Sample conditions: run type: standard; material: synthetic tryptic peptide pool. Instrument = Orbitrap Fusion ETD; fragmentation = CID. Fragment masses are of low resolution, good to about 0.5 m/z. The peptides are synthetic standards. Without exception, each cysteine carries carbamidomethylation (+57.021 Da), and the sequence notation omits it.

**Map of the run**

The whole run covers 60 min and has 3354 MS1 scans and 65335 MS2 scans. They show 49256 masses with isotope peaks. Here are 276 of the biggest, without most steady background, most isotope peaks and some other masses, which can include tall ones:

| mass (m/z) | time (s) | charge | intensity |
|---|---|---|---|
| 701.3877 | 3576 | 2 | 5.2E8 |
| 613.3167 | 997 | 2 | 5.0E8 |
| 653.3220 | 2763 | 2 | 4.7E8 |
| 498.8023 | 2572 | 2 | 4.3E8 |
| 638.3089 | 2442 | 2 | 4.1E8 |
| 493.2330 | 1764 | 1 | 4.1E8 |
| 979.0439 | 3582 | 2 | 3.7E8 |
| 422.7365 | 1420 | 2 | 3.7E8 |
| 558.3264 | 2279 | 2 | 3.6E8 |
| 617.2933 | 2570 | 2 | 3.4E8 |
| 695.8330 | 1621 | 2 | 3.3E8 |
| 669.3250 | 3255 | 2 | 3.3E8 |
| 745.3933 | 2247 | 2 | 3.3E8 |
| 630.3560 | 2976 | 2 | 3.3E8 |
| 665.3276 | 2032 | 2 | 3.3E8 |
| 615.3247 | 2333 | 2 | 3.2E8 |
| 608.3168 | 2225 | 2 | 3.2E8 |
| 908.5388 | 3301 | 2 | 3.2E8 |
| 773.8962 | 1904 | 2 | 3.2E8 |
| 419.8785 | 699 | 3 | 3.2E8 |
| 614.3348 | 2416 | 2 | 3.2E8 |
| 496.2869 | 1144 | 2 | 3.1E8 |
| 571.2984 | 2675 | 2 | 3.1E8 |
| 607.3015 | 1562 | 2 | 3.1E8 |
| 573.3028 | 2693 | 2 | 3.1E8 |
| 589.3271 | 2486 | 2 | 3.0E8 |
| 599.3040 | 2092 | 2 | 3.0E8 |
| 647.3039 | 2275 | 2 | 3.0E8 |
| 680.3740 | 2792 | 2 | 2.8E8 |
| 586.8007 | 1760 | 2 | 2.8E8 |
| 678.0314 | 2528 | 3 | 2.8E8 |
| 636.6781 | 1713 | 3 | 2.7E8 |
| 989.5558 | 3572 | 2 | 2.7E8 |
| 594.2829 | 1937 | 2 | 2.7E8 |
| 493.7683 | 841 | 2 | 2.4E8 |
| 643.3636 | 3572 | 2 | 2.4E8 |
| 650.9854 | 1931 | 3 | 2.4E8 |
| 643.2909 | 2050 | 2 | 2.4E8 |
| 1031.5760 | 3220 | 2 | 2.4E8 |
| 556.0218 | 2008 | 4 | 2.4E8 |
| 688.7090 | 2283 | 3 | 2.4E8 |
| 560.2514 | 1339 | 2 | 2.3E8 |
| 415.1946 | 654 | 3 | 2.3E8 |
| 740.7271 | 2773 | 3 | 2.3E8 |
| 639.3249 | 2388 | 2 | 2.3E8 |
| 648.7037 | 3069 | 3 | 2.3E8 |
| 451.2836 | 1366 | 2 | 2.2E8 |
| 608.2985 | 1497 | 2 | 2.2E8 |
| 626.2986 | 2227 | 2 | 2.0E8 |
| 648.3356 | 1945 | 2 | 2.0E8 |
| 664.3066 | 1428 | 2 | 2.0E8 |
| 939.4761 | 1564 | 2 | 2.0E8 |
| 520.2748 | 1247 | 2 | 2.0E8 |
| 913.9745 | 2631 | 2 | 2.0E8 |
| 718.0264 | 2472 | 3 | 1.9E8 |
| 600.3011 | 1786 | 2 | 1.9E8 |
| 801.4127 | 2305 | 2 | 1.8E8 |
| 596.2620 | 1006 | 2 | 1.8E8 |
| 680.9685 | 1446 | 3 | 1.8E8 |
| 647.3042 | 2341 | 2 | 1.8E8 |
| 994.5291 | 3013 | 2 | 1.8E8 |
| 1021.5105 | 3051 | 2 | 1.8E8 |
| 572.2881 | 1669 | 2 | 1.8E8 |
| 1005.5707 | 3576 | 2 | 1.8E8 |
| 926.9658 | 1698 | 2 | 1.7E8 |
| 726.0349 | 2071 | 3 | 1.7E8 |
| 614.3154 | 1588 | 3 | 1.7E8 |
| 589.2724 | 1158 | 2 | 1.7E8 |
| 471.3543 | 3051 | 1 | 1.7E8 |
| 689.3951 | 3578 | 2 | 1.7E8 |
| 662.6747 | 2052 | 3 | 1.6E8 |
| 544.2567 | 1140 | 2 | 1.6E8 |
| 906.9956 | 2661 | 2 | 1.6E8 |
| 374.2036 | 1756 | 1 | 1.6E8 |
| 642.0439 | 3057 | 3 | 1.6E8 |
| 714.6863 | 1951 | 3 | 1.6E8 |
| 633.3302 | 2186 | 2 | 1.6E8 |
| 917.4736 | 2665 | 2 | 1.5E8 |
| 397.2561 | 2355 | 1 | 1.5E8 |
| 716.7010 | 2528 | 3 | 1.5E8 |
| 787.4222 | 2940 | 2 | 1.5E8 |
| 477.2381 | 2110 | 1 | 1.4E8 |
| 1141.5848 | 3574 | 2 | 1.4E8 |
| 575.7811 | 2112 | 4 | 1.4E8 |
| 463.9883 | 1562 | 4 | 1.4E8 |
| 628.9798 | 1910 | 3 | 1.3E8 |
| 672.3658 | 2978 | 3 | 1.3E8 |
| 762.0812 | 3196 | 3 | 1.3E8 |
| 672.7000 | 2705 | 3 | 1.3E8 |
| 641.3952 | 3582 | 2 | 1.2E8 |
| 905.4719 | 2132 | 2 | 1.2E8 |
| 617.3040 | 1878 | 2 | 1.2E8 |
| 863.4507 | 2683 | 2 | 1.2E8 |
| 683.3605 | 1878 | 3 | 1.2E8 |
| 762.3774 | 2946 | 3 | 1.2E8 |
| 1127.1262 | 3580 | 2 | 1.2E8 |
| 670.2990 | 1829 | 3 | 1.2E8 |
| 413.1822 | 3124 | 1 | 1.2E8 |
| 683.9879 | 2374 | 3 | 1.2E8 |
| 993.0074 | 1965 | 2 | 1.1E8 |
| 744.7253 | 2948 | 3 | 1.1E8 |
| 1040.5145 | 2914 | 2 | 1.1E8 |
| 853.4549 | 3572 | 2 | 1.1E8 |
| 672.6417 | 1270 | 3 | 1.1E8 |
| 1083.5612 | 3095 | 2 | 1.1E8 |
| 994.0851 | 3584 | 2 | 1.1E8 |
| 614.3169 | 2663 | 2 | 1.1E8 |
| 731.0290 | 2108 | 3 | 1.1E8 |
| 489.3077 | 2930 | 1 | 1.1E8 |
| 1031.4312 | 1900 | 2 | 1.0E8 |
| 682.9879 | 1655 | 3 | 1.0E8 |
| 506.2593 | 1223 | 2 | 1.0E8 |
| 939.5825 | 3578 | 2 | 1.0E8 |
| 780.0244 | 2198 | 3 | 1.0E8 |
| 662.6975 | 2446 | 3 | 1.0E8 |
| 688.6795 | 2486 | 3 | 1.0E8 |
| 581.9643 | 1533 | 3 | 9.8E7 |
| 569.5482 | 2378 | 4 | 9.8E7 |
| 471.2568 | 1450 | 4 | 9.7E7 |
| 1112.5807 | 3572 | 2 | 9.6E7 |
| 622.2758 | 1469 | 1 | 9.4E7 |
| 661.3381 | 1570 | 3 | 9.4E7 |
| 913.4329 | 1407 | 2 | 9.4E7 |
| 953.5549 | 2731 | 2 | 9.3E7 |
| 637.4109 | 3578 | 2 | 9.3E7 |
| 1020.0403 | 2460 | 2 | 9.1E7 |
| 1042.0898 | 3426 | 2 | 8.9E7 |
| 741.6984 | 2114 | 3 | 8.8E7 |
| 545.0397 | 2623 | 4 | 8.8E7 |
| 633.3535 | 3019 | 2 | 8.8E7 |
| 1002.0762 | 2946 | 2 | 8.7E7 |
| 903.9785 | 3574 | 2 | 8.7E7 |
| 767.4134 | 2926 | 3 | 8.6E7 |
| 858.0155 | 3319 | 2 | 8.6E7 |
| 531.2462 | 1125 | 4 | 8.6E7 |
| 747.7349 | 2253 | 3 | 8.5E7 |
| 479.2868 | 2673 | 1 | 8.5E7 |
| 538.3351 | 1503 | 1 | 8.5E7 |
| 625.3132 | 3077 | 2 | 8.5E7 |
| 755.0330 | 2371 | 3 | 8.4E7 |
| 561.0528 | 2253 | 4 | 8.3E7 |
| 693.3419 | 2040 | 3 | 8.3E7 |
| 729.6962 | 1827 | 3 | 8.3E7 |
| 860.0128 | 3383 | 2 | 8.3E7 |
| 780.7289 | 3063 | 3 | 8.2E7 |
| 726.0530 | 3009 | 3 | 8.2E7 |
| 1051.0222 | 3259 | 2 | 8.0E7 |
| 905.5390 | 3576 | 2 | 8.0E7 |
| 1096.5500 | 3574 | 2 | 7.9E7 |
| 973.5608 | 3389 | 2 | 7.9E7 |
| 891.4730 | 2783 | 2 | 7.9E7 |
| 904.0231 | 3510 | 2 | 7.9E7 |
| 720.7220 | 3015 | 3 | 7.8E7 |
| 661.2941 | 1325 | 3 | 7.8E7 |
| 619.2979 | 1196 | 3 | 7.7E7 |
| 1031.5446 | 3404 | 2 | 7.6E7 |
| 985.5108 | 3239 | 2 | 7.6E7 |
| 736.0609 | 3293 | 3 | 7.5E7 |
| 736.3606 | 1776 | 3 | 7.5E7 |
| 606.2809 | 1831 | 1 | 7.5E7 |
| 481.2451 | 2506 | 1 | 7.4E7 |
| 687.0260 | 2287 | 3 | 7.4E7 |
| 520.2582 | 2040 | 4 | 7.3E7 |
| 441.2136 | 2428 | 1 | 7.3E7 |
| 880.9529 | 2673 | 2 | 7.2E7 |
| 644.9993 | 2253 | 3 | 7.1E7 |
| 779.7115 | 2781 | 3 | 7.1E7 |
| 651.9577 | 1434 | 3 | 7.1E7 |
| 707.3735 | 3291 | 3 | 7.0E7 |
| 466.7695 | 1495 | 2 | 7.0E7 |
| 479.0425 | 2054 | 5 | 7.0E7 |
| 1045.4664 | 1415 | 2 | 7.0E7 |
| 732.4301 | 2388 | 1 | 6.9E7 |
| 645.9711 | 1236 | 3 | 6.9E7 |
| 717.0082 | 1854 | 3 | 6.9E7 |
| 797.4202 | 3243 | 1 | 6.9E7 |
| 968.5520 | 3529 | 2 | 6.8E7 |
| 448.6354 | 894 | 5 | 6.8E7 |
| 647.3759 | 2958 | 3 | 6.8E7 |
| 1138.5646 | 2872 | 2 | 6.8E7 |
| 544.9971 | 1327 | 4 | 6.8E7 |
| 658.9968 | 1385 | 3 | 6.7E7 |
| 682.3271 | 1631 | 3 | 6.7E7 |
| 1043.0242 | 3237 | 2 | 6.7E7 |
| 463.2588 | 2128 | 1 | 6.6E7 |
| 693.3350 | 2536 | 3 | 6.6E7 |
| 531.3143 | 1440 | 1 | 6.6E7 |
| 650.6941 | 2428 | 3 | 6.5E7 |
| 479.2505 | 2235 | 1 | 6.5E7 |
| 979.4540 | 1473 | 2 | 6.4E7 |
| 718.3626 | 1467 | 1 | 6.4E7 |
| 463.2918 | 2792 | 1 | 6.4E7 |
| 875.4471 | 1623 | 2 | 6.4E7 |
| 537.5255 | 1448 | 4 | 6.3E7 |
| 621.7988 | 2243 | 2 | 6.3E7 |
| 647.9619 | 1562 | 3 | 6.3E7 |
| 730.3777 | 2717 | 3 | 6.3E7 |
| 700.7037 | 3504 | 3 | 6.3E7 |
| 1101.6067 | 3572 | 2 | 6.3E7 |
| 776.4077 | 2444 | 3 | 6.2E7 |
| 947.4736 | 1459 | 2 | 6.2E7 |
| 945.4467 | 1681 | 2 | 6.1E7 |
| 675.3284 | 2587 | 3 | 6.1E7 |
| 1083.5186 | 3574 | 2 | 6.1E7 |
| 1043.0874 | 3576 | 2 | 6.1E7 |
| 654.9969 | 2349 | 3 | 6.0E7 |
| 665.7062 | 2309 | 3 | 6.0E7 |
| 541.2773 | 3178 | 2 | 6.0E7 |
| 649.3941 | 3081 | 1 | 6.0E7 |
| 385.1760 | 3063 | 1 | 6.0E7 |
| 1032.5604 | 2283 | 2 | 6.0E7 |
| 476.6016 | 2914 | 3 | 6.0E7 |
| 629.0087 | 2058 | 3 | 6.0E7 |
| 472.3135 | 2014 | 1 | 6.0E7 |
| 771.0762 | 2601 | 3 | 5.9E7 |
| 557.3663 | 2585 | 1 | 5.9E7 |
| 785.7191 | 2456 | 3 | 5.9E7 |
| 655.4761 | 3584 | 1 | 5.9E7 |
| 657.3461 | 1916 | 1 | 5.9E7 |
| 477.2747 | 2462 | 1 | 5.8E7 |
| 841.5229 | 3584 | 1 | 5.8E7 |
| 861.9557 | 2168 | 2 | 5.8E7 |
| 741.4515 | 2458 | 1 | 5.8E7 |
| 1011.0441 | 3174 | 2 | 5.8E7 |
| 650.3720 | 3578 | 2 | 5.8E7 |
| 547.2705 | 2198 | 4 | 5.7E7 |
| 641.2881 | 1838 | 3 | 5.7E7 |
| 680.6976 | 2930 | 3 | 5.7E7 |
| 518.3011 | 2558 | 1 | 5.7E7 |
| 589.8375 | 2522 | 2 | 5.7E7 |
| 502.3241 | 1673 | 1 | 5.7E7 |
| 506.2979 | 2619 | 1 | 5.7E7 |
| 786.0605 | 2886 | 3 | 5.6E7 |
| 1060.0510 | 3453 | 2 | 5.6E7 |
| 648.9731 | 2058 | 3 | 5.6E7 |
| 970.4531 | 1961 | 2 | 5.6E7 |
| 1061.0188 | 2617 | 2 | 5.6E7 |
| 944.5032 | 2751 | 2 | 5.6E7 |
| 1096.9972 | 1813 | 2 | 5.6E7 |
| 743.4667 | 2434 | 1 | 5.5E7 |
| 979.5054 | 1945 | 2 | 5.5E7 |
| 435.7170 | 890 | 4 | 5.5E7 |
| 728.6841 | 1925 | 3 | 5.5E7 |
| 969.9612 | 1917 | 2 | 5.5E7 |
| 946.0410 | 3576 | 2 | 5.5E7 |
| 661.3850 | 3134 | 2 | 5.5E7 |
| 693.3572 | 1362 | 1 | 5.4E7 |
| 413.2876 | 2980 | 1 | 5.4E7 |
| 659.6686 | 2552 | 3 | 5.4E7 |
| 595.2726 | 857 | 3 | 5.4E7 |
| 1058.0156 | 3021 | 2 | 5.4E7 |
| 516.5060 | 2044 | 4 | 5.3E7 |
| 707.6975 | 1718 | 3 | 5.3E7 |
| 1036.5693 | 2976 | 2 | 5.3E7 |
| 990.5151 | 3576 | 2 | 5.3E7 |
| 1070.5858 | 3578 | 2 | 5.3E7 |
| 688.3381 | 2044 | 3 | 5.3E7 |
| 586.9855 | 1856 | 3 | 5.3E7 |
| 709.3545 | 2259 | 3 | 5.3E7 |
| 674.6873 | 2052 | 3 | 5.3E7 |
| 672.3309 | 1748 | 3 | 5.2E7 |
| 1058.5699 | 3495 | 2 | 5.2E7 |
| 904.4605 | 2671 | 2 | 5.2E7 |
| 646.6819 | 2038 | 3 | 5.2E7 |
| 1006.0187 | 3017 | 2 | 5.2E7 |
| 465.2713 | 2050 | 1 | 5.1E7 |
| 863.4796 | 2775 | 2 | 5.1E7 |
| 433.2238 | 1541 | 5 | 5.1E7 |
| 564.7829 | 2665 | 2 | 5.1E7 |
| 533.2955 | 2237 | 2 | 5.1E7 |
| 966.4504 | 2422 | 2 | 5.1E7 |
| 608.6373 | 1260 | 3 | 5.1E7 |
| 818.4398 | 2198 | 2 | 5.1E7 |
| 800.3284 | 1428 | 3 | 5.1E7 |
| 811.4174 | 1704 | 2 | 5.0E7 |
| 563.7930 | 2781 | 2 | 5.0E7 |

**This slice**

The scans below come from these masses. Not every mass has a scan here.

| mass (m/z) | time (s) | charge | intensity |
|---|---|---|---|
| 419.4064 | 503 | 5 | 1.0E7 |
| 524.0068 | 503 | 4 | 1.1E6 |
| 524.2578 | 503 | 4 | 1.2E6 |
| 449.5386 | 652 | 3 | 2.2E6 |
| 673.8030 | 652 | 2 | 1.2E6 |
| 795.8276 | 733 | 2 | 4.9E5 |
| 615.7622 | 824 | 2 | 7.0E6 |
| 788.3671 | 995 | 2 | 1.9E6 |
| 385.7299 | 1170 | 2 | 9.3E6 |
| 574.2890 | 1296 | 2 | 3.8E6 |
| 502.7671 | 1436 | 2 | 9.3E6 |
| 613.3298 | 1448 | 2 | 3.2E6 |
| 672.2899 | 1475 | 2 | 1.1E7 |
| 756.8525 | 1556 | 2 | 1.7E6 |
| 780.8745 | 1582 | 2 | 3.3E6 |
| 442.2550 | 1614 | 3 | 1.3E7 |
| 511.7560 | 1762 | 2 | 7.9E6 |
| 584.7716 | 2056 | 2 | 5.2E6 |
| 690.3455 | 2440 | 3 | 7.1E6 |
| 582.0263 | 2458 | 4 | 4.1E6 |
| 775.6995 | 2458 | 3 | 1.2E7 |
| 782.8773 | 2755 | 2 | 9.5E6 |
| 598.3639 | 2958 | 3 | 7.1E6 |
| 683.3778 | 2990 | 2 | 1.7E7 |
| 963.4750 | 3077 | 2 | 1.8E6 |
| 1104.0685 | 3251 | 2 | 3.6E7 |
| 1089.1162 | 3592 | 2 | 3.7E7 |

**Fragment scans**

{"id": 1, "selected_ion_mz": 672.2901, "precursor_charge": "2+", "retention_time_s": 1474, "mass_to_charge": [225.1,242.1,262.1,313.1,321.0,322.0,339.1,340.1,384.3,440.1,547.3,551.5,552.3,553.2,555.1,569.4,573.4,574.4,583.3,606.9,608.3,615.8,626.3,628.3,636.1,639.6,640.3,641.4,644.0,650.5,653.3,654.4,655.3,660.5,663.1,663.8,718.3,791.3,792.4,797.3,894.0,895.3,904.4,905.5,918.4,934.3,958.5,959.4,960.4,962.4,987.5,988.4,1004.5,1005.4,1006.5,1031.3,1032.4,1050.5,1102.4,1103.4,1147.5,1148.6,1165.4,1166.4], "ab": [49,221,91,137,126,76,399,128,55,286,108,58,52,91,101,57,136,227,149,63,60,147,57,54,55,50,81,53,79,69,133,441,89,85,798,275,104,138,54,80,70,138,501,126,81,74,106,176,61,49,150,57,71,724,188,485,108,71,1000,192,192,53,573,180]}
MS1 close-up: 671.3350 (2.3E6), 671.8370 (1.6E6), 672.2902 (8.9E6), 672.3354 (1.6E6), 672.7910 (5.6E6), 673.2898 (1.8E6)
Ion assignments: {"339.1": "y2 +CC", "440.1": "y3 +T", "553.2": "y4 +L", "797.3": "y6 +ED", "934.3": "y7 +H", "1031.3": "y8 +P", "1102.4": "y9 +A", "615.8": "y10²⁺ +Q", "242.1": "b2 +IQ", "313.1": "b3 +A", "547.3": "b5 +PH", "791.3": "b7 +ED", "904.4": "b8 +L", "1005.4": "b9 +T", "1165.4": "b10 +C", "583.3": "b10²⁺", "321.0": "y2-H2O", "225.1": "b2-NH3", "987.5": "b9-H2O", "1147.5": "b10-H2O", "663.1": "precursor-H2O²⁺", "792.4": "b7 isotope", "905.5": "b8 isotope", "1006.5": "b9 isotope", "1032.4": "y8 isotope", "1103.4": "y9 isotope", "1166.4": "b10 isotope"}
Sequence: IQAPHEDLTCC
Reliability: near certain
Competing matches: -

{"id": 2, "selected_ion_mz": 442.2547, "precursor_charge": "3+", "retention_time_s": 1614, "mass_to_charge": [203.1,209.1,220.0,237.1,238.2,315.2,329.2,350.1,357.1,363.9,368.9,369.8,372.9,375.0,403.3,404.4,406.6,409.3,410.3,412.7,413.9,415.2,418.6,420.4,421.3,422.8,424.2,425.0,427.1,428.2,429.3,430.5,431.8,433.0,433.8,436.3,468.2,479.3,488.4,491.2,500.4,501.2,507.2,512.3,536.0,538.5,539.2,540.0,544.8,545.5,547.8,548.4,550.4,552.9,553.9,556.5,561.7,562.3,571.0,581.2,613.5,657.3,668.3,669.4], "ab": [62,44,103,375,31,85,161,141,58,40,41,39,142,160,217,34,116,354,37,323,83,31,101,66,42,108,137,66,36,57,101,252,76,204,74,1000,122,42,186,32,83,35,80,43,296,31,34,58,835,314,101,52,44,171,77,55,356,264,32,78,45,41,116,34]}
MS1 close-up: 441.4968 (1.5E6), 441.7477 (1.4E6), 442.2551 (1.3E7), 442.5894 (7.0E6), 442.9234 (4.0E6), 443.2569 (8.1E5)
Ion assignments: {"203.1": "y2 +LA", "468.2": "y5 +GAH", "581.2": "y6 +L", "668.3": "y7 +S", "403.3": "y8²⁺ +H", "488.4": "y10²⁺ +IG", "544.8": "y11²⁺ +L", "409.3": "y12³⁺ +H", "237.1": "b2 +VH", "350.1": "b3 +L", "657.3": "b6 +IGH", "372.9": "b7²⁺ +S", "429.3": "b8²⁺ +L", "561.7": "b11²⁺ +GAH", "375.0": "b11³⁺", "412.7": "b12³⁺ +L", "536.0": "y11-H2O²⁺", "552.9": "b11-H2O²⁺", "209.1": "a2", "220.0": "b6³⁺ or b2-NH3", "329.2": "b6²⁺ or b10³⁺", "436.3": "precursor-H2O³⁺", "669.4": "y7 isotope"}
Sequence: VHLIGHSLGAHLA
Reliability: near certain
Competing matches: -

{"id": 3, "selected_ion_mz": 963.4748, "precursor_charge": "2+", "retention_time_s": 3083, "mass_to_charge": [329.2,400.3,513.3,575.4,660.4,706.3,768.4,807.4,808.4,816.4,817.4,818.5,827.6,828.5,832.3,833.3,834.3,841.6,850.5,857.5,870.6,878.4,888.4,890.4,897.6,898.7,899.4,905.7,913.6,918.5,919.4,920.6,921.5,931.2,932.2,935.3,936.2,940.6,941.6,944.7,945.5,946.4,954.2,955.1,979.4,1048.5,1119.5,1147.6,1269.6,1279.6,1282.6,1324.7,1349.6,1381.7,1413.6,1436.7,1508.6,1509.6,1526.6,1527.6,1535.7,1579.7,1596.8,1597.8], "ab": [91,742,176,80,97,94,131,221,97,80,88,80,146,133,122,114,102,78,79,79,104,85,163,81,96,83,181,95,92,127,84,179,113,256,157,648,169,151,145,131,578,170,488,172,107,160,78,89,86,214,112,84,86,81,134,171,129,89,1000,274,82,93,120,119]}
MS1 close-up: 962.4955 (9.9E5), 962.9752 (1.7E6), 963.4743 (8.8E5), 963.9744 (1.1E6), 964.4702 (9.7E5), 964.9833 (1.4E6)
Ion assignments: {"400.3": "y3 +PQR", "513.3": "y4 +L", "660.4": "y5 +F", "807.4": "y6 +M(ox)", "935.3": "y7 +Q", "1048.5": "y8 +L", "1147.6": "y9 +V", "1349.6": "y11 +SD", "1436.7": "y12 +S", "1535.7": "y13 +V", "768.4": "y13²⁺", "878.4": "b8", "1119.5": "b10 +LQ", "1413.6": "b12 +M(ox)F", "1526.6": "b13 +L", "918.5": "y7-NH3", "1508.6": "b13-H2O", "850.5": "a8", "954.2": "precursor-H2O²⁺", "808.4": "y6 isotope", "919.4": "y7-NH3 isotope", "936.2": "y7 isotope", "1509.6": "b13-H2O isotope", "1527.6": "b13 isotope"}
Sequence: MQMVSSDVLQM(ox)FLPQR
Reliability: very likely
Competing matches: -

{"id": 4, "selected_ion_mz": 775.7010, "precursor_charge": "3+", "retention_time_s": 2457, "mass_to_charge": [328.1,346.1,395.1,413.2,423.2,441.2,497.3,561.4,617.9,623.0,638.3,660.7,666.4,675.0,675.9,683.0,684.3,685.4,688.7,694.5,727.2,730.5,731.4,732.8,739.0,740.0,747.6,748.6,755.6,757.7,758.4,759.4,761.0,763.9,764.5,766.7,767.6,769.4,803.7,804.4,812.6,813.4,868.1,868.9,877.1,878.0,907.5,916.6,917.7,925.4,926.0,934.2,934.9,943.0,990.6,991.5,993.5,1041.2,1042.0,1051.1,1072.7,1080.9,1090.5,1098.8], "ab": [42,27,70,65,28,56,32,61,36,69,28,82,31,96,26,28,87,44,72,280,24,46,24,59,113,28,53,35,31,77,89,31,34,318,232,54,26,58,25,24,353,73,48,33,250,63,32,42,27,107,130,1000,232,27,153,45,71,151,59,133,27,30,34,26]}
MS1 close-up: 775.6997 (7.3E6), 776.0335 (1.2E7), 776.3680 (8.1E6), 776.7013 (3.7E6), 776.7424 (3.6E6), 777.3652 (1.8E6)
Ion assignments: {"395.1": "y3 +TFK", "638.3": "y5 +EN", "769.4": "y6 +M", "993.5": "y8 +SH", "561.4": "y9²⁺ +K", "617.9": "y10²⁺ +L", "675.0": "y11²⁺ +N", "739.0": "y12²⁺ +Q", "812.6": "y13²⁺ +F", "877.1": "y14²⁺ +E", "934.2": "y15²⁺ +N", "990.6": "y16²⁺ +I", "660.7": "y16³⁺", "1041.2": "y17²⁺ +T", "694.5": "y17³⁺", "346.1": "b3 +EDT", "328.1": "b3-H2O", "441.2": "b4-H2O", "684.3": "b6-H2O", "925.4": "y15-H2O²⁺ or y15-NH3²⁺"}
Sequence: EDTINEFQNLKSHMENTFK
Reliability: near certain
Competing matches: -

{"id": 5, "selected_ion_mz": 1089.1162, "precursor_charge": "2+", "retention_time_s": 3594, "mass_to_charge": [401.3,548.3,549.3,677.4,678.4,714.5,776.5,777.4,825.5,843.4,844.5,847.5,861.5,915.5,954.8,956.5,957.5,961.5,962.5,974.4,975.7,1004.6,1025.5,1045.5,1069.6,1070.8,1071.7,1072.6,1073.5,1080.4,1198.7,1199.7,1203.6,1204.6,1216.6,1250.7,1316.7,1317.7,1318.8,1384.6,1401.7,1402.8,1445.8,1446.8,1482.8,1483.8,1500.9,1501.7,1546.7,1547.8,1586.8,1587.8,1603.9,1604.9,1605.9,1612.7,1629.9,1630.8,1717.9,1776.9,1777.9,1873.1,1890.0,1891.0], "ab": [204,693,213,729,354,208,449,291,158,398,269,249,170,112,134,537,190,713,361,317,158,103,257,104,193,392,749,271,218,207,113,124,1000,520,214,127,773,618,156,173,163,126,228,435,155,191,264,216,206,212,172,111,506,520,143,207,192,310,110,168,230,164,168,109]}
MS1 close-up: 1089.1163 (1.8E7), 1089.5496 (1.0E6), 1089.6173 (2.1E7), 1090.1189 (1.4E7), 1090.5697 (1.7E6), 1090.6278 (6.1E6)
Ion assignments: {"401.3": "y3 +ILR", "548.3": "y4 +F", "677.4": "y5 +E", "776.5": "y6 +V", "847.5": "y7 +A", "961.5": "y8 +N", "1203.6": "y10 +IE", "1316.7": "y11 +I", "1445.8": "y12 +E", "1546.7": "y13 +T", "1603.9": "y14 +G", "915.5": "y16²⁺ +LL", "861.5": "b8", "974.4": "b9 +I", "1216.6": "b11 +IE", "1401.7": "b13 +NA", "1500.9": "b14 +V", "1629.9": "b15 +E", "1776.9": "b16 +F", "1890.0": "b17 +I", "1586.8": "y14-NH3", "843.4": "b8-H2O", "956.5": "b9-H2O", "1069.6": "b10-H2O", "1198.7": "b11-H2O", "1384.6": "b13-NH3", "1482.8": "b14-H2O", "1483.8": "b14-NH3", "1612.7": "b15-NH3", "714.5": "b7-H2O or y12-H2O²⁺", "1080.4": "precursor-H2O²⁺", "549.3": "y4 isotope", "678.4": "y5 isotope", "777.4": "y6 isotope", "844.5": "b8-H2O isotope", "957.5": "b9-H2O isotope", "962.5": "y8 isotope", "1204.6": "y10 isotope", "1317.7": "y11 isotope", "1402.8": "b13 isotope", "1501.7": "b14 isotope", "1547.8": "y13 isotope", "1587.8": "y14-NH3 isotope", "1604.9": "y14 isotope", "1891.0": "b17 isotope"}
Sequence: FLSLLGTEIIENAVEFILR
Reliability: near certain
Competing matches: -

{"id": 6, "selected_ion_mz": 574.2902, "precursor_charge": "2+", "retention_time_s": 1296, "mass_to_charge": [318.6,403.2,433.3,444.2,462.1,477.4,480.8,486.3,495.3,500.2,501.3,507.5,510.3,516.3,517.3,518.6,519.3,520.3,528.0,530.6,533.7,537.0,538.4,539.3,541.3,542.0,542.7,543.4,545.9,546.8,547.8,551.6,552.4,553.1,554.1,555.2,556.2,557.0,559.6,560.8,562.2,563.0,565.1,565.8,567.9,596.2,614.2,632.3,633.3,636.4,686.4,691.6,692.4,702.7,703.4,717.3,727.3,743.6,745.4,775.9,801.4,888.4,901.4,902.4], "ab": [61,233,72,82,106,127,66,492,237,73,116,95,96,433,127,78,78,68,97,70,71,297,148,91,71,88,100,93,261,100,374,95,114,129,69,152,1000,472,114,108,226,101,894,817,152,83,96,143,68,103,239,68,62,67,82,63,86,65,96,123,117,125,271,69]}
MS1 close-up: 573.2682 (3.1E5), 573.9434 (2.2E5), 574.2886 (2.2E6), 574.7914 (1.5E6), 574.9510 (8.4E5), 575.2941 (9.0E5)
Ion assignments: {"403.2": "y4", "516.3": "y5 +L", "686.4": "y7 +GI", "801.4": "y8 +D", "888.4": "y9 +S", "495.3": "y10²⁺ +T", "462.1": "b5", "519.3": "b6 +G", "632.3": "b7 +I", "745.4": "b8 +L", "901.4": "b9 +R", "486.3": "y10-H2O²⁺", "444.2": "b5-H2O", "614.2": "b7-H2O", "727.3": "b8-H2O", "717.3": "a8", "565.1": "precursor-H2O²⁺", "517.3": "y5 isotope", "633.3": "b7 isotope", "902.4": "b9 isotope"}
Sequence: ASTSDGILRGNG
Reliability: near certain
Competing matches: -

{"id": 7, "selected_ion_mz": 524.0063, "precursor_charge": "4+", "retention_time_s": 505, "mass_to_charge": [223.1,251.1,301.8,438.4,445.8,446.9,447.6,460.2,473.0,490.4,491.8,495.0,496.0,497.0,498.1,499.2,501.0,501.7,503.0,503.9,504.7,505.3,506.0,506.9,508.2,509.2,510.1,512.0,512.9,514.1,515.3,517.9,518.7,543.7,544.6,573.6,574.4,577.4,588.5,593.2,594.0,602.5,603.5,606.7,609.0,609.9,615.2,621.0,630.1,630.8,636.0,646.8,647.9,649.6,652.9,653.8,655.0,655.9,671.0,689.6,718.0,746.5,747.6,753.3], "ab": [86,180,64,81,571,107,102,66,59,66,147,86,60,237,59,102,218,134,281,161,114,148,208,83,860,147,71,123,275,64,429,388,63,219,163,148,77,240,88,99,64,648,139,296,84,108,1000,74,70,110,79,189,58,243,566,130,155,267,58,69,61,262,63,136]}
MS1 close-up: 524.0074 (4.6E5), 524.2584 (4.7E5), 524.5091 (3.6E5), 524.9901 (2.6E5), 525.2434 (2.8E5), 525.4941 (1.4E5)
Ion assignments: {"593.2": "y5", "753.3": "y6 +C", "445.8": "y7²⁺ +H", "689.6": "y11²⁺", "718.0": "y12²⁺ +G", "746.5": "y13²⁺ +G", "615.2": "y16³⁺ +LTH", "652.9": "y17³⁺ +L", "251.1": "b2 +HL", "301.8": "b5²⁺ +LTH", "671.0": "b12²⁺", "223.1": "a2", "577.4": "y15³⁺ or b15³⁺", "602.5": "b11²⁺ or b5"}
Sequence: HLLTHGGPRPHHCTQCGK
Reliability: near certain
Competing matches: -

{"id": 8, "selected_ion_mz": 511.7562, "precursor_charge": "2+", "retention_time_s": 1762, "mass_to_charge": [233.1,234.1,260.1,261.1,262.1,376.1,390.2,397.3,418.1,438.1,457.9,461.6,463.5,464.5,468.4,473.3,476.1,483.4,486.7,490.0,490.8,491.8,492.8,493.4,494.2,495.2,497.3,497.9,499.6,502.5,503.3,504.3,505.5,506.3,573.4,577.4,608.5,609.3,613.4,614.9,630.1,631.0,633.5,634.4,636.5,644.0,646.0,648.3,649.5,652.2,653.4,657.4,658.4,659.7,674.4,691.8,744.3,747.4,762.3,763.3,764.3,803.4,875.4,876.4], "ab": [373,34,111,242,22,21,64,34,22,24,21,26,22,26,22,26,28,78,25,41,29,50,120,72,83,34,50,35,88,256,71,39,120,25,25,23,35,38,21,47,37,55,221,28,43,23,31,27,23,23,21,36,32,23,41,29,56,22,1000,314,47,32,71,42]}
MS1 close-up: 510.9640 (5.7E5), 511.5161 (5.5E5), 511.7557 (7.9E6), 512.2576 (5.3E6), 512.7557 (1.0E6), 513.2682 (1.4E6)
Ion assignments: {"260.1": "y2 +LK", "762.3": "y6", "875.4": "y7 +L", "261.1": "b2 +FL", "390.2": "b3 +E", "648.3": "b5 +EE", "876.4": "b7 +DL", "744.3": "y6-H2O", "233.1": "a2", "502.5": "precursor-H2O²⁺"}
Sequence: FLEEEDLK
Reliability: near certain
Competing matches: -

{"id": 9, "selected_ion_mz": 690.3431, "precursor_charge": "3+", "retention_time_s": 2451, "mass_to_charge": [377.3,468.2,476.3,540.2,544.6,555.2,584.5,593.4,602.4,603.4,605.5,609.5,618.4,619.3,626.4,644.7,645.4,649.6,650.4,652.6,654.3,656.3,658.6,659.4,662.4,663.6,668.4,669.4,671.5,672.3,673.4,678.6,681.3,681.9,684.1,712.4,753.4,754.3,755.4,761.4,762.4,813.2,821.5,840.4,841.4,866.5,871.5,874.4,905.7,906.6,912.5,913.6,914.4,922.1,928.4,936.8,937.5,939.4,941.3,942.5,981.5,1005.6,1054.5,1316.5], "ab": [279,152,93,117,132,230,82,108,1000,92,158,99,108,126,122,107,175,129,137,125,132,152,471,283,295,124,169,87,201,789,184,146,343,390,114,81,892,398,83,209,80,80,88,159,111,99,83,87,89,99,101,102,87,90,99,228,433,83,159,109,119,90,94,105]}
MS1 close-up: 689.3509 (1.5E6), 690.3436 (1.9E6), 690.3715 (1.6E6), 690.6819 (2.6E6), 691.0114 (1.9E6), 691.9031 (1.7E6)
Ion assignments: {"656.3": "y6", "753.4": "y7 +P", "377.3": "y7²⁺", "866.5": "y8 +L", "981.5": "y9 +D", "555.2": "y10²⁺ +Q", "871.5": "y15²⁺", "936.8": "y16²⁺ +M", "712.4": "b6", "602.4": "b10²⁺", "1316.5": "b11 +L", "658.6": "b11²⁺", "905.7": "b16²⁺", "593.4": "b10-H2O²⁺", "754.3": "y7 isotope"}
Sequence: PVMCSHFTQDLPPELGIK
Reliability: near certain
Competing matches: -

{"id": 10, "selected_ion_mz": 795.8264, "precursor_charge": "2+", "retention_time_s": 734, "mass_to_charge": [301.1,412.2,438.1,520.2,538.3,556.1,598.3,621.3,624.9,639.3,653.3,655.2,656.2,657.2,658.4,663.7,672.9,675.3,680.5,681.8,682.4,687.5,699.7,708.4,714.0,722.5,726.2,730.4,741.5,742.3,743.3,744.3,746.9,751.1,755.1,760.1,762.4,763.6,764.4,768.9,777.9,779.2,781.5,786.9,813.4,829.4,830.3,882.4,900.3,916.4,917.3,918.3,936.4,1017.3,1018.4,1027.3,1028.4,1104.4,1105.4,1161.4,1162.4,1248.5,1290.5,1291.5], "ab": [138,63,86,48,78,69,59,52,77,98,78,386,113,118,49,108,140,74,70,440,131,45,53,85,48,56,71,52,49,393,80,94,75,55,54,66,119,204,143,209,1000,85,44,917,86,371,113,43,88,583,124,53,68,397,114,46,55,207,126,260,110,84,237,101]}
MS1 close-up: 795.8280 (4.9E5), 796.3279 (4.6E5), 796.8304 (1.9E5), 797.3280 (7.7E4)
Ion assignments: {"301.1": "y4", "438.1": "y5 +H", "598.3": "y6 +C", "655.2": "y7 +G", "742.3": "y8 +S", "829.4": "y9 +S", "916.4": "y10 +S", "1017.3": "y11 +T", "1104.4": "y12 +S", "1161.4": "y13 +G", "1248.5": "y14 +S", "624.9": "y14²⁺", "653.3": "y15²⁺ +G", "681.8": "y16²⁺ +G", "675.3": "b8", "762.4": "b9 +S", "936.4": "b11 +SS", "1290.5": "b14 +GCH", "672.9": "y16-H2O²⁺", "412.2": "b5-H2O", "556.1": "b7-H2O", "657.2": "b8-H2O", "744.3": "b9-H2O", "786.9": "precursor-H2O²⁺", "656.2": "y7 isotope", "658.4": "b8-H2O isotope", "743.3": "y8 isotope", "830.3": "y9 isotope", "917.3": "y10 isotope", "1018.4": "y11 isotope", "1105.4": "y12 isotope", "1162.4": "y13 isotope", "1291.5": "b14 isotope"}
Sequence: LDGGSGSTSSSGCHPGGA
Reliability: near certain
Competing matches: -

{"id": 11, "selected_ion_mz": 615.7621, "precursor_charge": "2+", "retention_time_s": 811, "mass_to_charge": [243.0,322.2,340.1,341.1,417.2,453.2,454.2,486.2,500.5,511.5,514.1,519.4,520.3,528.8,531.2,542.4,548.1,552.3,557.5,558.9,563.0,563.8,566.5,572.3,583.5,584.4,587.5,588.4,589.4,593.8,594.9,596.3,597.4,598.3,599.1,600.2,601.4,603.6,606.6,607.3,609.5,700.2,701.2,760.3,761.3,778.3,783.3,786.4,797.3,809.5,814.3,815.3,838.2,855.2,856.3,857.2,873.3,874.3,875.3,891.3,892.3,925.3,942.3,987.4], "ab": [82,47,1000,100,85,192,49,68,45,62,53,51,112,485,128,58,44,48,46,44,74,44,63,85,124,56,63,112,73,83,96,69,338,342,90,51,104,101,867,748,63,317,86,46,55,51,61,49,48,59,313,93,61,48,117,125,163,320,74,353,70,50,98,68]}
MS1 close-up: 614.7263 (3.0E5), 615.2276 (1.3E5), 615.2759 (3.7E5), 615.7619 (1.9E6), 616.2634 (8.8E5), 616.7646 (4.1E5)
Ion assignments: {"243.0": "y2 +SH", "340.1": "y3 +P", "453.2": "y4 +L", "700.2": "y6 +SC", "814.3": "y7 +N", "942.3": "y8 +Q", "528.8": "y9²⁺ +N", "572.3": "y10²⁺ +S", "417.2": "b4", "531.2": "b5 +N", "778.3": "b7 +SC", "891.3": "b8 +L", "322.2": "y3-H2O", "797.3": "y7-NH3", "925.3": "y8-NH3", "514.1": "b5-NH3", "760.3": "b7-H2O", "761.3": "b7-NH3", "873.3": "b8-H2O", "874.3": "b8-NH3", "606.6": "precursor-H2O²⁺", "454.2": "y4 isotope", "701.2": "y6 isotope", "815.3": "y7 isotope", "875.3": "b8-NH3 isotope", "892.3": "b8 isotope"}
Sequence: SSNQNSCLPSH
Reliability: near certain
Competing matches: -

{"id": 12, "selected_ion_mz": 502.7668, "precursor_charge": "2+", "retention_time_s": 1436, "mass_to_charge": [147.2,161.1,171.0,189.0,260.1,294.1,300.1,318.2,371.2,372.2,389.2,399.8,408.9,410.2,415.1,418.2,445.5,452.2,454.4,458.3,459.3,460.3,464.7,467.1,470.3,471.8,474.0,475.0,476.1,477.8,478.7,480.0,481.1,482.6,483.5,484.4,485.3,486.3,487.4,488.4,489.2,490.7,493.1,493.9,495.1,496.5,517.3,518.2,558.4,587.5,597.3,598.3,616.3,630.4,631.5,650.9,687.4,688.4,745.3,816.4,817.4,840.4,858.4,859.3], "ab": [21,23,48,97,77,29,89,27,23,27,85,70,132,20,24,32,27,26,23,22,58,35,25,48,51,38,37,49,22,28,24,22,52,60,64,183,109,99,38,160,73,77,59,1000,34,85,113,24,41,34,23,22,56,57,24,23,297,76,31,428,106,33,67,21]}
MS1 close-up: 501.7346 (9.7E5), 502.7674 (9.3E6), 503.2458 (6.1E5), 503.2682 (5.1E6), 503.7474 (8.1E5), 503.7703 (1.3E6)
Ion assignments: {"147.2": "y1 +K", "260.1": "y2 +L", "389.2": "y3 +E", "517.3": "y4 +Q", "630.4": "y5 +L", "687.4": "y6 +G", "816.4": "y7 +E", "408.9": "y7²⁺", "189.0": "b2 +ST", "318.2": "b3 +E", "616.3": "b6 +GLQ", "745.3": "b7 +E", "858.4": "b8 +L", "371.2": "y3-H2O", "372.2": "y3-NH3", "171.0": "b2-H2O", "300.1": "b3-H2O", "470.3": "b5-H2O", "840.4": "b8-H2O", "161.1": "a2", "493.9": "precursor-H2O²⁺", "518.2": "y4 isotope", "631.5": "y5 isotope", "688.4": "y6 isotope", "817.4": "y7 isotope", "859.3": "b8 isotope"}
Sequence: STEGLQELK
Reliability: near certain
Competing matches: -

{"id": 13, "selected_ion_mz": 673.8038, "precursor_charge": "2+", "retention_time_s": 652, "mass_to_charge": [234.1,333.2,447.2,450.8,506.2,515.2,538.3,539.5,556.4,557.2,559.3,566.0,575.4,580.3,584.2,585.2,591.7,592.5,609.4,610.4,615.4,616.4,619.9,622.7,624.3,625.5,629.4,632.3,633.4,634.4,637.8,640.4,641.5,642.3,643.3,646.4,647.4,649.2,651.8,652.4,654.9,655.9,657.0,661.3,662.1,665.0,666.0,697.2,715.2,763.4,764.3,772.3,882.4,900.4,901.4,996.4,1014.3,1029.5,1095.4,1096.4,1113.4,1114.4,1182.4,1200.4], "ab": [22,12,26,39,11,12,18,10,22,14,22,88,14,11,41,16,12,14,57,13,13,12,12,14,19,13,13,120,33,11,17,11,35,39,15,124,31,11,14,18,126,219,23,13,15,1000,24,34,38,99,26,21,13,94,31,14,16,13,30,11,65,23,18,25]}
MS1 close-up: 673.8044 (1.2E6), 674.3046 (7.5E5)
Ion assignments: {"234.1": "y2 +SK", "632.3": "y6", "763.4": "y7 +M", "566.0": "y10²⁺ +TEH", "609.4": "y11²⁺ +S", "584.2": "b5", "715.2": "b6 +M", "772.3": "b7 +G", "1200.4": "b11", "697.2": "b6-H2O", "1095.4": "b10-H2O", "900.4": "y8 or b8", "665.0": "precursor-H2O²⁺", "585.2": "b5 isotope", "633.4": "y6 isotope", "764.3": "y7 isotope"}
Sequence: ESTEHMGQNVSK
Reliability: near certain
Competing matches: -

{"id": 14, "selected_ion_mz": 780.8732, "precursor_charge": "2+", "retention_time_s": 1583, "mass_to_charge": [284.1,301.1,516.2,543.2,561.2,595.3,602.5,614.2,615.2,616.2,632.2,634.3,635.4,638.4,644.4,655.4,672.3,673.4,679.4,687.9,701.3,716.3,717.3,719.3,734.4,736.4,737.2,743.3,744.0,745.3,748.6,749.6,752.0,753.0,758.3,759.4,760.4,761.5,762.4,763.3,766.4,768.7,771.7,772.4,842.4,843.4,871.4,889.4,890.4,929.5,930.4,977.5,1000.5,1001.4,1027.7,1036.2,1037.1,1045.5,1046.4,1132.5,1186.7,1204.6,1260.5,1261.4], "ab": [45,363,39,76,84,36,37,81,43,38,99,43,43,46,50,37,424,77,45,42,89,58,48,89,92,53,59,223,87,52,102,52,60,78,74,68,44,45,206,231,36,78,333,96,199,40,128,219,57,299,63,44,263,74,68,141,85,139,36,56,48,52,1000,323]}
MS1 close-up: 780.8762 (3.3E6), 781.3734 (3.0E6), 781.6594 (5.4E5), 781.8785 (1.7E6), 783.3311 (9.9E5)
Ion assignments: {"301.1": "y3 +PQG", "516.2": "y5 +SQ", "672.3": "y6 +R", "842.4": "y8 +GI", "929.5": "y9 +S", "1000.5": "y10 +A", "1186.7": "y11 +W", "644.4": "y12²⁺ +T", "745.3": "y14²⁺ +SD", "561.2": "b5", "632.2": "b6 +A", "719.3": "b7 +S", "889.4": "b9 +GI", "1045.5": "b10 +R", "1132.5": "b11 +S", "1260.5": "b12 +Q", "743.3": "b14²⁺ +PQ", "284.1": "y3-NH3", "543.2": "b5-H2O", "614.2": "b6-H2O", "701.3": "b7-H2O", "758.3": "b8-H2O", "871.4": "b9-H2O", "771.7": "precursor-H2O²⁺", "673.4": "y6 isotope", "843.4": "y8 isotope", "890.4": "b9 isotope", "930.4": "y9 isotope", "1001.4": "y10 isotope", "1046.4": "b10 isotope", "1261.4": "b12 isotope"}
Sequence: ASDTWASGIRSQPQG
Reliability: near certain
Competing matches: -

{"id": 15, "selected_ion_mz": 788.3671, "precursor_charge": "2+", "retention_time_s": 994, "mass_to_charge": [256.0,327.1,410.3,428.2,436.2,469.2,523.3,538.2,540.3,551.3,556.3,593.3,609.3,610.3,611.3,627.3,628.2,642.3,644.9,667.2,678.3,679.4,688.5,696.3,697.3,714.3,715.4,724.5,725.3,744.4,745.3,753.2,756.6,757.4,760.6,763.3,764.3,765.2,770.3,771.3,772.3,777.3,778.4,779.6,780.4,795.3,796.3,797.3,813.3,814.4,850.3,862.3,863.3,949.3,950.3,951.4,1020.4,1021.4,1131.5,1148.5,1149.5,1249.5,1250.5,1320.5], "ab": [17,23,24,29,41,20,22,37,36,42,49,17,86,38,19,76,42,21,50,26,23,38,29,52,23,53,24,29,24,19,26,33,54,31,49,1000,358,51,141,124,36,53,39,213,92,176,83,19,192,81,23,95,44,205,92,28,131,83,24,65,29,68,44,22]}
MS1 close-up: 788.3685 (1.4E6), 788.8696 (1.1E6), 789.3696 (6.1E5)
Ion assignments: {"436.2": "y4", "551.3": "y5 +D", "763.3": "y7 +PD", "862.3": "y8 +V", "949.3": "y9 +S", "1020.4": "y10 +A", "1148.5": "y11 +Q", "1249.5": "y12 +T", "1320.5": "y13 +A", "256.0": "b3 +SPA", "327.1": "b4 +A", "428.2": "b5 +T", "556.3": "b6 +Q", "627.3": "b7 +A", "714.3": "b8 +S", "813.3": "b9 +V", "1131.5": "y11-NH3", "410.3": "b5-H2O", "538.2": "b6-H2O", "609.3": "b7-H2O", "795.3": "b9-H2O", "779.6": "precursor-H2O²⁺", "715.4": "b8 isotope", "764.3": "y7 isotope", "814.4": "b9 isotope", "863.3": "y8 isotope", "950.3": "y9 isotope", "1021.4": "y10 isotope", "1149.5": "y11 isotope", "1250.5": "y12 isotope"}
Sequence: SPAATQASVPDDSSSR
Reliability: near certain
Competing matches: -

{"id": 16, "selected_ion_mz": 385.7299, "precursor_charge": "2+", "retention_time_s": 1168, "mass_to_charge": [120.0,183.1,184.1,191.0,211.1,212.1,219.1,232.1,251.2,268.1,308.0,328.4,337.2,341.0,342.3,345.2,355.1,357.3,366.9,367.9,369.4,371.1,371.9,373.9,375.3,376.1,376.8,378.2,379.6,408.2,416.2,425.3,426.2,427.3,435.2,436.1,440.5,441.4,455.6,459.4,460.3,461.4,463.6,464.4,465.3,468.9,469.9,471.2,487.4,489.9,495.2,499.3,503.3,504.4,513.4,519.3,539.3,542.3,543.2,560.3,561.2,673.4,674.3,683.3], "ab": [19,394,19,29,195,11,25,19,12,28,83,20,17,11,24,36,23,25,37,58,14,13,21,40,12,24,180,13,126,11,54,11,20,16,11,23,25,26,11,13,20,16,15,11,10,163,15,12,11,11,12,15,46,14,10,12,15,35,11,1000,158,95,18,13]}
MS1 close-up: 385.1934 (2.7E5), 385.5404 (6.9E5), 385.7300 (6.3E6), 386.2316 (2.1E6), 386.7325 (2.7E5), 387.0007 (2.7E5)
Ion assignments: {"345.2": "y3 +IGR", "416.2": "y4 +A", "503.3": "y5 +S", "560.3": "y6 +G", "673.4": "y7 +I", "211.1": "b2 +PI", "268.1": "b3 +G", "355.1": "b4 +S", "542.3": "y6-H2O", "183.1": "a2", "376.8": "precursor-H2O²⁺", "504.4": "y5 isotope", "543.2": "y6-H2O isotope", "561.2": "y6 isotope", "674.3": "y7 isotope"}
Sequence: PIGSAIGR
Reliability: near certain
Competing matches: -

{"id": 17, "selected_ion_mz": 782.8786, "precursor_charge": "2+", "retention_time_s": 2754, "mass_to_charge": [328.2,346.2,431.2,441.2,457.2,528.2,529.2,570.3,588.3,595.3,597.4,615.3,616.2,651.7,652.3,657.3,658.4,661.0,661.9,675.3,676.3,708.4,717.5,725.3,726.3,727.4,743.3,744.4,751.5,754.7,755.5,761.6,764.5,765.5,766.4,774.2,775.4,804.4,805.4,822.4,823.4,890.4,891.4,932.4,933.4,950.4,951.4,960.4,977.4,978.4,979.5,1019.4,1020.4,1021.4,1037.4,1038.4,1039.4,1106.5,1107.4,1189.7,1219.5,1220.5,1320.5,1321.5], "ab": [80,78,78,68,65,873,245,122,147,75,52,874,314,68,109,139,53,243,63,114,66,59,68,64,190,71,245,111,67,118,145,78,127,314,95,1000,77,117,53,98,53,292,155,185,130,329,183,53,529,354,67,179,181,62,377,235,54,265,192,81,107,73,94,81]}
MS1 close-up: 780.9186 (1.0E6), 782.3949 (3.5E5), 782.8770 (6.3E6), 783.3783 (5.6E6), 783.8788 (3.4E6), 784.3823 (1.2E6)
Ion assignments: {"528.2": "y5", "615.3": "y6 +S", "743.3": "y7 +Q", "890.4": "y8 +F", "977.4": "y9 +S", "1106.5": "y10 +E", "1219.5": "y11 +L", "1320.5": "y12 +T", "661.0": "y12²⁺", "717.5": "y13²⁺ +L", "346.2": "b3 +MLT", "588.3": "b5 +LE", "675.3": "b6 +S", "822.4": "b7 +F", "950.4": "b8 +Q", "1037.4": "b9 +S", "597.4": "y6-H2O", "725.3": "y7-H2O", "726.3": "y7-NH3", "960.4": "y9-NH3", "708.4": "y13-H2O²⁺", "328.2": "b3-H2O", "441.2": "b4-H2O", "570.3": "b5-H2O", "657.3": "b6-H2O", "804.4": "b7-H2O", "932.4": "b8-H2O", "1019.4": "b9-H2O", "1020.4": "b9-NH3", "774.2": "precursor-H2O²⁺", "529.2": "y5 isotope", "616.2": "y6 isotope", "658.4": "b6-H2O isotope", "676.3": "b6 isotope", "727.4": "y7-NH3 isotope", "744.4": "y7 isotope", "823.4": "b7 isotope", "891.4": "y8 isotope", "951.4": "b8 isotope", "978.4": "y9 isotope", "1021.4": "b9-NH3 isotope", "1038.4": "b9 isotope", "1107.4": "y10 isotope", "1220.5": "y11 isotope", "1321.5": "y12 isotope"}
Sequence: MLTLESFQSPGFAH
Reliability: near certain
Competing matches: -

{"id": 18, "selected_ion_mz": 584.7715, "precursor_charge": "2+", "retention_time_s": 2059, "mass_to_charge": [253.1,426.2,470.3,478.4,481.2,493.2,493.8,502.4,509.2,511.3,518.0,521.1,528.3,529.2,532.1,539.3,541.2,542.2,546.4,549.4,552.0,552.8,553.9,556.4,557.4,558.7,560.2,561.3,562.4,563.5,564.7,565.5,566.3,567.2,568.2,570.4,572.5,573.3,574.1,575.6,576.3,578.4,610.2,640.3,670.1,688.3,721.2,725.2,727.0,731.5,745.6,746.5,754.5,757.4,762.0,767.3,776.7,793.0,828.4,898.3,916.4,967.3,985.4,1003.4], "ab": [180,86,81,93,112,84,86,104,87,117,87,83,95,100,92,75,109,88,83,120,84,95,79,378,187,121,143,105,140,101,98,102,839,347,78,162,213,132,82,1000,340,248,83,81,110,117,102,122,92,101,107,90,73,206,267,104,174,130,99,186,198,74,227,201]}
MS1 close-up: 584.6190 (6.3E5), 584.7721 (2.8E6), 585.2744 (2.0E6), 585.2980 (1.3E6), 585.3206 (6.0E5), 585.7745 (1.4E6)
Ion assignments: {"253.1": "y2 +SF", "481.2": "y4 +DL", "610.2": "y5 +E", "725.2": "y6 +D", "688.3": "b6", "916.4": "b8 +DL", "1003.4": "b9 +S", "426.2": "b4-H2O", "541.2": "b5-H2O", "898.3": "b8-H2O", "985.4": "b9-H2O", "575.6": "precursor-H2O²⁺"}
Sequence: EKSVDEDLSF
Reliability: near certain
Competing matches: -

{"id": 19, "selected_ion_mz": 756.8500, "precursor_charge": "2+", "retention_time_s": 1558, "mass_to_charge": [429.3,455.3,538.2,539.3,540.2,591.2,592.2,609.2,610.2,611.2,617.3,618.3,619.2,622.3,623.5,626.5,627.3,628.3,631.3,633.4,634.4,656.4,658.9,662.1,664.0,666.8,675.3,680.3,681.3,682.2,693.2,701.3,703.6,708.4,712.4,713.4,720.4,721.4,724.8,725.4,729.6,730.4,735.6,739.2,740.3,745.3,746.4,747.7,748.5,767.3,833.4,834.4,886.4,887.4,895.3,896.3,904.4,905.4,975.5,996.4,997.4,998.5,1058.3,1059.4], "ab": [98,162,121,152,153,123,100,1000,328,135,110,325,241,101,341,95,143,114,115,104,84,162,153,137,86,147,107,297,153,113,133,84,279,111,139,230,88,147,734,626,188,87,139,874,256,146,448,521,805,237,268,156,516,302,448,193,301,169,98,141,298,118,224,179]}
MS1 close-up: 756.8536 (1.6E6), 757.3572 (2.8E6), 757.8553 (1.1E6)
Ion assignments: {"609.2": "y6", "680.3": "y7 +A", "767.3": "y8 +S", "895.3": "y10 +GA", "1058.3": "y11 +Y", "455.3": "b5", "618.3": "b6 +Y", "675.3": "b7 +G", "746.4": "b8 +A", "833.4": "b9 +S", "904.4": "b10 +A", "591.2": "y6-H2O", "886.4": "b10-H2O", "747.7": "precursor-H2O²⁺", "610.2": "y6 isotope", "681.3": "y7 isotope", "834.4": "b9 isotope", "887.4": "b10-H2O isotope", "896.3": "y10 isotope", "905.4": "b10 isotope", "1059.4": "y11 isotope"}
Sequence: ALQAAYGASAPSM(ox)TSA
Reliability: very likely
Competing matches: -

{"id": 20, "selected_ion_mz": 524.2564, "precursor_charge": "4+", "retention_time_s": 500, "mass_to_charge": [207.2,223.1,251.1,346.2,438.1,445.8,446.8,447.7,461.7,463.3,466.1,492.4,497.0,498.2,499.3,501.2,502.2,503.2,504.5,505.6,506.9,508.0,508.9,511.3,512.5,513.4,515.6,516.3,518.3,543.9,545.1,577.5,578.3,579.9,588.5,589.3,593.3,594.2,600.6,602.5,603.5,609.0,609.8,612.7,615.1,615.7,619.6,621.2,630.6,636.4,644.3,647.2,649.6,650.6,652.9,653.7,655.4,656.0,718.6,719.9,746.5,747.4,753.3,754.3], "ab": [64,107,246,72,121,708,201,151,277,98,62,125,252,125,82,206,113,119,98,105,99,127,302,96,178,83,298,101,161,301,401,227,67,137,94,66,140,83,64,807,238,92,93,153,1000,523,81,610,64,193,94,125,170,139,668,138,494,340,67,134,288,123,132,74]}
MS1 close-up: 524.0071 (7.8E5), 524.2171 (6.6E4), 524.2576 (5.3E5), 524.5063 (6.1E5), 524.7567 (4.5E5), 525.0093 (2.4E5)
Ion assignments: {"593.3": "y5", "753.3": "y6 +C", "445.8": "y7²⁺ +H", "746.5": "y13²⁺", "543.9": "y14³⁺ +H", "615.1": "y16³⁺ +LT", "652.9": "y17³⁺ +L", "251.1": "b2 +HL", "223.1": "a2", "577.5": "y15³⁺ or b15³⁺", "602.5": "b11²⁺ or b5", "754.3": "y6 isotope"}
Sequence: HLLTHGGPRPHHCTQCGK at M+1
Reliability: near certain
Competing matches: -

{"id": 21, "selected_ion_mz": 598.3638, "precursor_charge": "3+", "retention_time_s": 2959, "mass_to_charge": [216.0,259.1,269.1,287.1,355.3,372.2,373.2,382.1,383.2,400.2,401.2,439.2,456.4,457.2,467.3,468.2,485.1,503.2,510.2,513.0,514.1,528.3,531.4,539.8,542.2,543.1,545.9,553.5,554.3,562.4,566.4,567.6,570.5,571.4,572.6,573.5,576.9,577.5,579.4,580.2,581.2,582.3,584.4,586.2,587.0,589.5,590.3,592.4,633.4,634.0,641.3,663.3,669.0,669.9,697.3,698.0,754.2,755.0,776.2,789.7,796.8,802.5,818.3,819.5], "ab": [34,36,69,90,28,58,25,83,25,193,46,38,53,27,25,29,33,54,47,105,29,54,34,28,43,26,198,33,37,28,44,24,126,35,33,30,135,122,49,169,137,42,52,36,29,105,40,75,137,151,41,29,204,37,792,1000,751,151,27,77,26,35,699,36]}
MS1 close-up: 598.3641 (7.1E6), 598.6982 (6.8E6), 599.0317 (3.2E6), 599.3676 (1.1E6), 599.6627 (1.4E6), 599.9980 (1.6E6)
Ion assignments: {"513.0": "y9²⁺", "576.9": "y10²⁺ +Q", "633.4": "y11²⁺ +L", "669.0": "y12²⁺ +A", "697.3": "y13²⁺ +G", "754.2": "y14²⁺ +L", "818.3": "y16²⁺ +GA", "545.9": "y16³⁺", "216.0": "b3 +SAG", "287.1": "b4 +A", "400.2": "b5 +L", "382.1": "b5-H2O", "383.2": "b5-H2O isotope", "401.2": "b5 isotope"}
Sequence: SAGALGALQLPGVLTRLR
Reliability: near certain
Competing matches: -

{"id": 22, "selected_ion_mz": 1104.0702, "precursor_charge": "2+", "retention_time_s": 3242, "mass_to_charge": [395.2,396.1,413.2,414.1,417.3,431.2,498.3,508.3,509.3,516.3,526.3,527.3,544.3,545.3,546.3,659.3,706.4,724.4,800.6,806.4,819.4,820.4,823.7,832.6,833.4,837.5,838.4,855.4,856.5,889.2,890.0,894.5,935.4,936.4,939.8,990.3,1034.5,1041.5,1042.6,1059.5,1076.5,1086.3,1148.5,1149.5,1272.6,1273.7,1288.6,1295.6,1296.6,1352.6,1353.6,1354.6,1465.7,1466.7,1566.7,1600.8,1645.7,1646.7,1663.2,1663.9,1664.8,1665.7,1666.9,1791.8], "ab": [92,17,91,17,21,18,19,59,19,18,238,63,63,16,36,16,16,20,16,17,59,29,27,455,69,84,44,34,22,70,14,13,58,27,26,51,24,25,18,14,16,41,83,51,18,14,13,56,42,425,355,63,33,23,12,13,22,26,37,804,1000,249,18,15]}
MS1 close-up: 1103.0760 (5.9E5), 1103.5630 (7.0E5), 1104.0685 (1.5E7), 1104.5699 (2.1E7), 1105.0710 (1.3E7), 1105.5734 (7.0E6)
Ion assignments: {"417.3": "y3 +LER", "546.3": "y4 +E", "659.3": "y5 +I", "806.4": "y6 +M(ox)", "935.4": "y7 +E", "1034.5": "y8 +V", "1148.5": "y9 +N", "1295.6": "y10 +F", "1352.6": "y11 +G", "1465.7": "y12 +I", "1663.9": "y14 +PT", "832.6": "y14²⁺", "889.2": "y15²⁺ +I", "990.3": "y17²⁺ +TT", "431.2": "b4", "544.3": "b5 +I", "855.4": "b8 +PTI", "1059.5": "b10 +GF", "1272.6": "b12 +NV", "1645.7": "y14-H2O", "1646.7": "y14-NH3", "413.2": "b4-H2O", "526.3": "b5-H2O", "724.4": "b7-H2O", "837.5": "b8-H2O", "894.5": "b9-H2O", "1041.5": "b10-H2O", "414.1": "b4-H2O isotope", "545.3": "b5 isotope", "856.5": "b8 isotope", "936.4": "y7 isotope", "1042.6": "b10-H2O isotope", "1149.5": "y9 isotope", "1273.7": "b12 isotope", "1296.6": "y10 isotope", "1353.6": "y11 isotope", "1466.7": "y12 isotope", "1664.8": "y14 isotope"}
Sequence: DITTIPTIGFNVEM(ox)IELER
Reliability: near certain
Competing matches: -

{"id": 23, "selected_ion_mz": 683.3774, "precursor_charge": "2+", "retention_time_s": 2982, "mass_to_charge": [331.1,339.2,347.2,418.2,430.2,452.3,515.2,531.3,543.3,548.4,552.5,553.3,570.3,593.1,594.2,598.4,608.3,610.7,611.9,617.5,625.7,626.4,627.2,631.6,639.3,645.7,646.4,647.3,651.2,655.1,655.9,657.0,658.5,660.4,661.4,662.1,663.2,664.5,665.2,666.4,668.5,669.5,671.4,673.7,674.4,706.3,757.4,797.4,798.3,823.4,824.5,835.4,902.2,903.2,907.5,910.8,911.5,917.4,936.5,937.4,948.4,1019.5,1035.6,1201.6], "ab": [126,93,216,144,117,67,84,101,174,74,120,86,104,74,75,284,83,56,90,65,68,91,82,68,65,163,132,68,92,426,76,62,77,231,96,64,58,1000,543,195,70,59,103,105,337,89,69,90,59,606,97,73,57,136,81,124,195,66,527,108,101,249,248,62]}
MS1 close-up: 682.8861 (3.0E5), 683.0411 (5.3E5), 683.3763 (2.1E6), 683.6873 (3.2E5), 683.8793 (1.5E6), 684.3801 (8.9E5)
Ion assignments: {"347.2": "y3 +SLK", "418.2": "y4 +A", "531.3": "y5 +L", "660.4": "y6 +E", "823.4": "y7 +Y", "936.5": "y8 +L", "1035.6": "y9 +V", "598.4": "y10²⁺ +C", "331.1": "b3 +LGC", "430.2": "b4 +V", "543.3": "b5 +L", "706.3": "b6 +Y", "835.4": "b7 +E", "948.4": "b8 +L", "1019.5": "b9 +A", "1201.6": "b11-H2O", "515.2": "a5", "674.4": "precursor-H2O²⁺", "661.4": "y6 isotope", "824.5": "y7 isotope", "937.4": "y8 isotope"}
Sequence: LGCVLYELASLK
Reliability: near certain
Competing matches: -

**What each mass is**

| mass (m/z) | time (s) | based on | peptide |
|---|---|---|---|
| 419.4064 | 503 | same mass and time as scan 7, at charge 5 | HLLTHGGPRPHHCTQCGK |
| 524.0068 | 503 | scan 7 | HLLTHGGPRPHHCTQCGK |
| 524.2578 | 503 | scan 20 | HLLTHGGPRPHHCTQCGK at M+1 |
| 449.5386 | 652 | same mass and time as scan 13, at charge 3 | ESTEHMGQNVSK |
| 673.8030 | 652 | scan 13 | ESTEHMGQNVSK |
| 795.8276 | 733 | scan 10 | LDGGSGSTSSSGCHPGGA |
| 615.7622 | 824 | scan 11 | SSNQNSCLPSH |
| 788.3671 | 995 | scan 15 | SPAATQASVPDDSSSR |
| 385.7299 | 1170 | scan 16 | PIGSAIGR |
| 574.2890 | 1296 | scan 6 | ASTSDGILRGNG |
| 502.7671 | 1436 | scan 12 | STEGLQELK |
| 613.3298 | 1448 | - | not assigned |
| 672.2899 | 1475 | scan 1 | IQAPHEDLTCC |
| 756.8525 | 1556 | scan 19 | ALQAAYGASAPSM(ox)TSA |
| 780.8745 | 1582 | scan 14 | ASDTWASGIRSQPQG |
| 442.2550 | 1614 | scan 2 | VHLIGHSLGAHLA |
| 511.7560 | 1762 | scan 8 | FLEEEDLK |
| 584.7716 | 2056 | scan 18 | EKSVDEDLSF |
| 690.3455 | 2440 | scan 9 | PVMCSHFTQDLPPELGIK |
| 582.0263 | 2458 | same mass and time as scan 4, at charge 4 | EDTINEFQNLKSHMENTFK |
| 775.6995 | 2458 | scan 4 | EDTINEFQNLKSHMENTFK |
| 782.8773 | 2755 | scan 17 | MLTLESFQSPGFAH |
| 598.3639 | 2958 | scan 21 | SAGALGALQLPGVLTRLR |
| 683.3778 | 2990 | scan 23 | LGCVLYELASLK |
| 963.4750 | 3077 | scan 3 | MQMVSSDVLQM(ox)FLPQR |
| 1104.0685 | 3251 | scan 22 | DITTIPTIGFNVEM(ox)IELER |
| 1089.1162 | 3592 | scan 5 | FLSLLGTEIIENAVEFILR |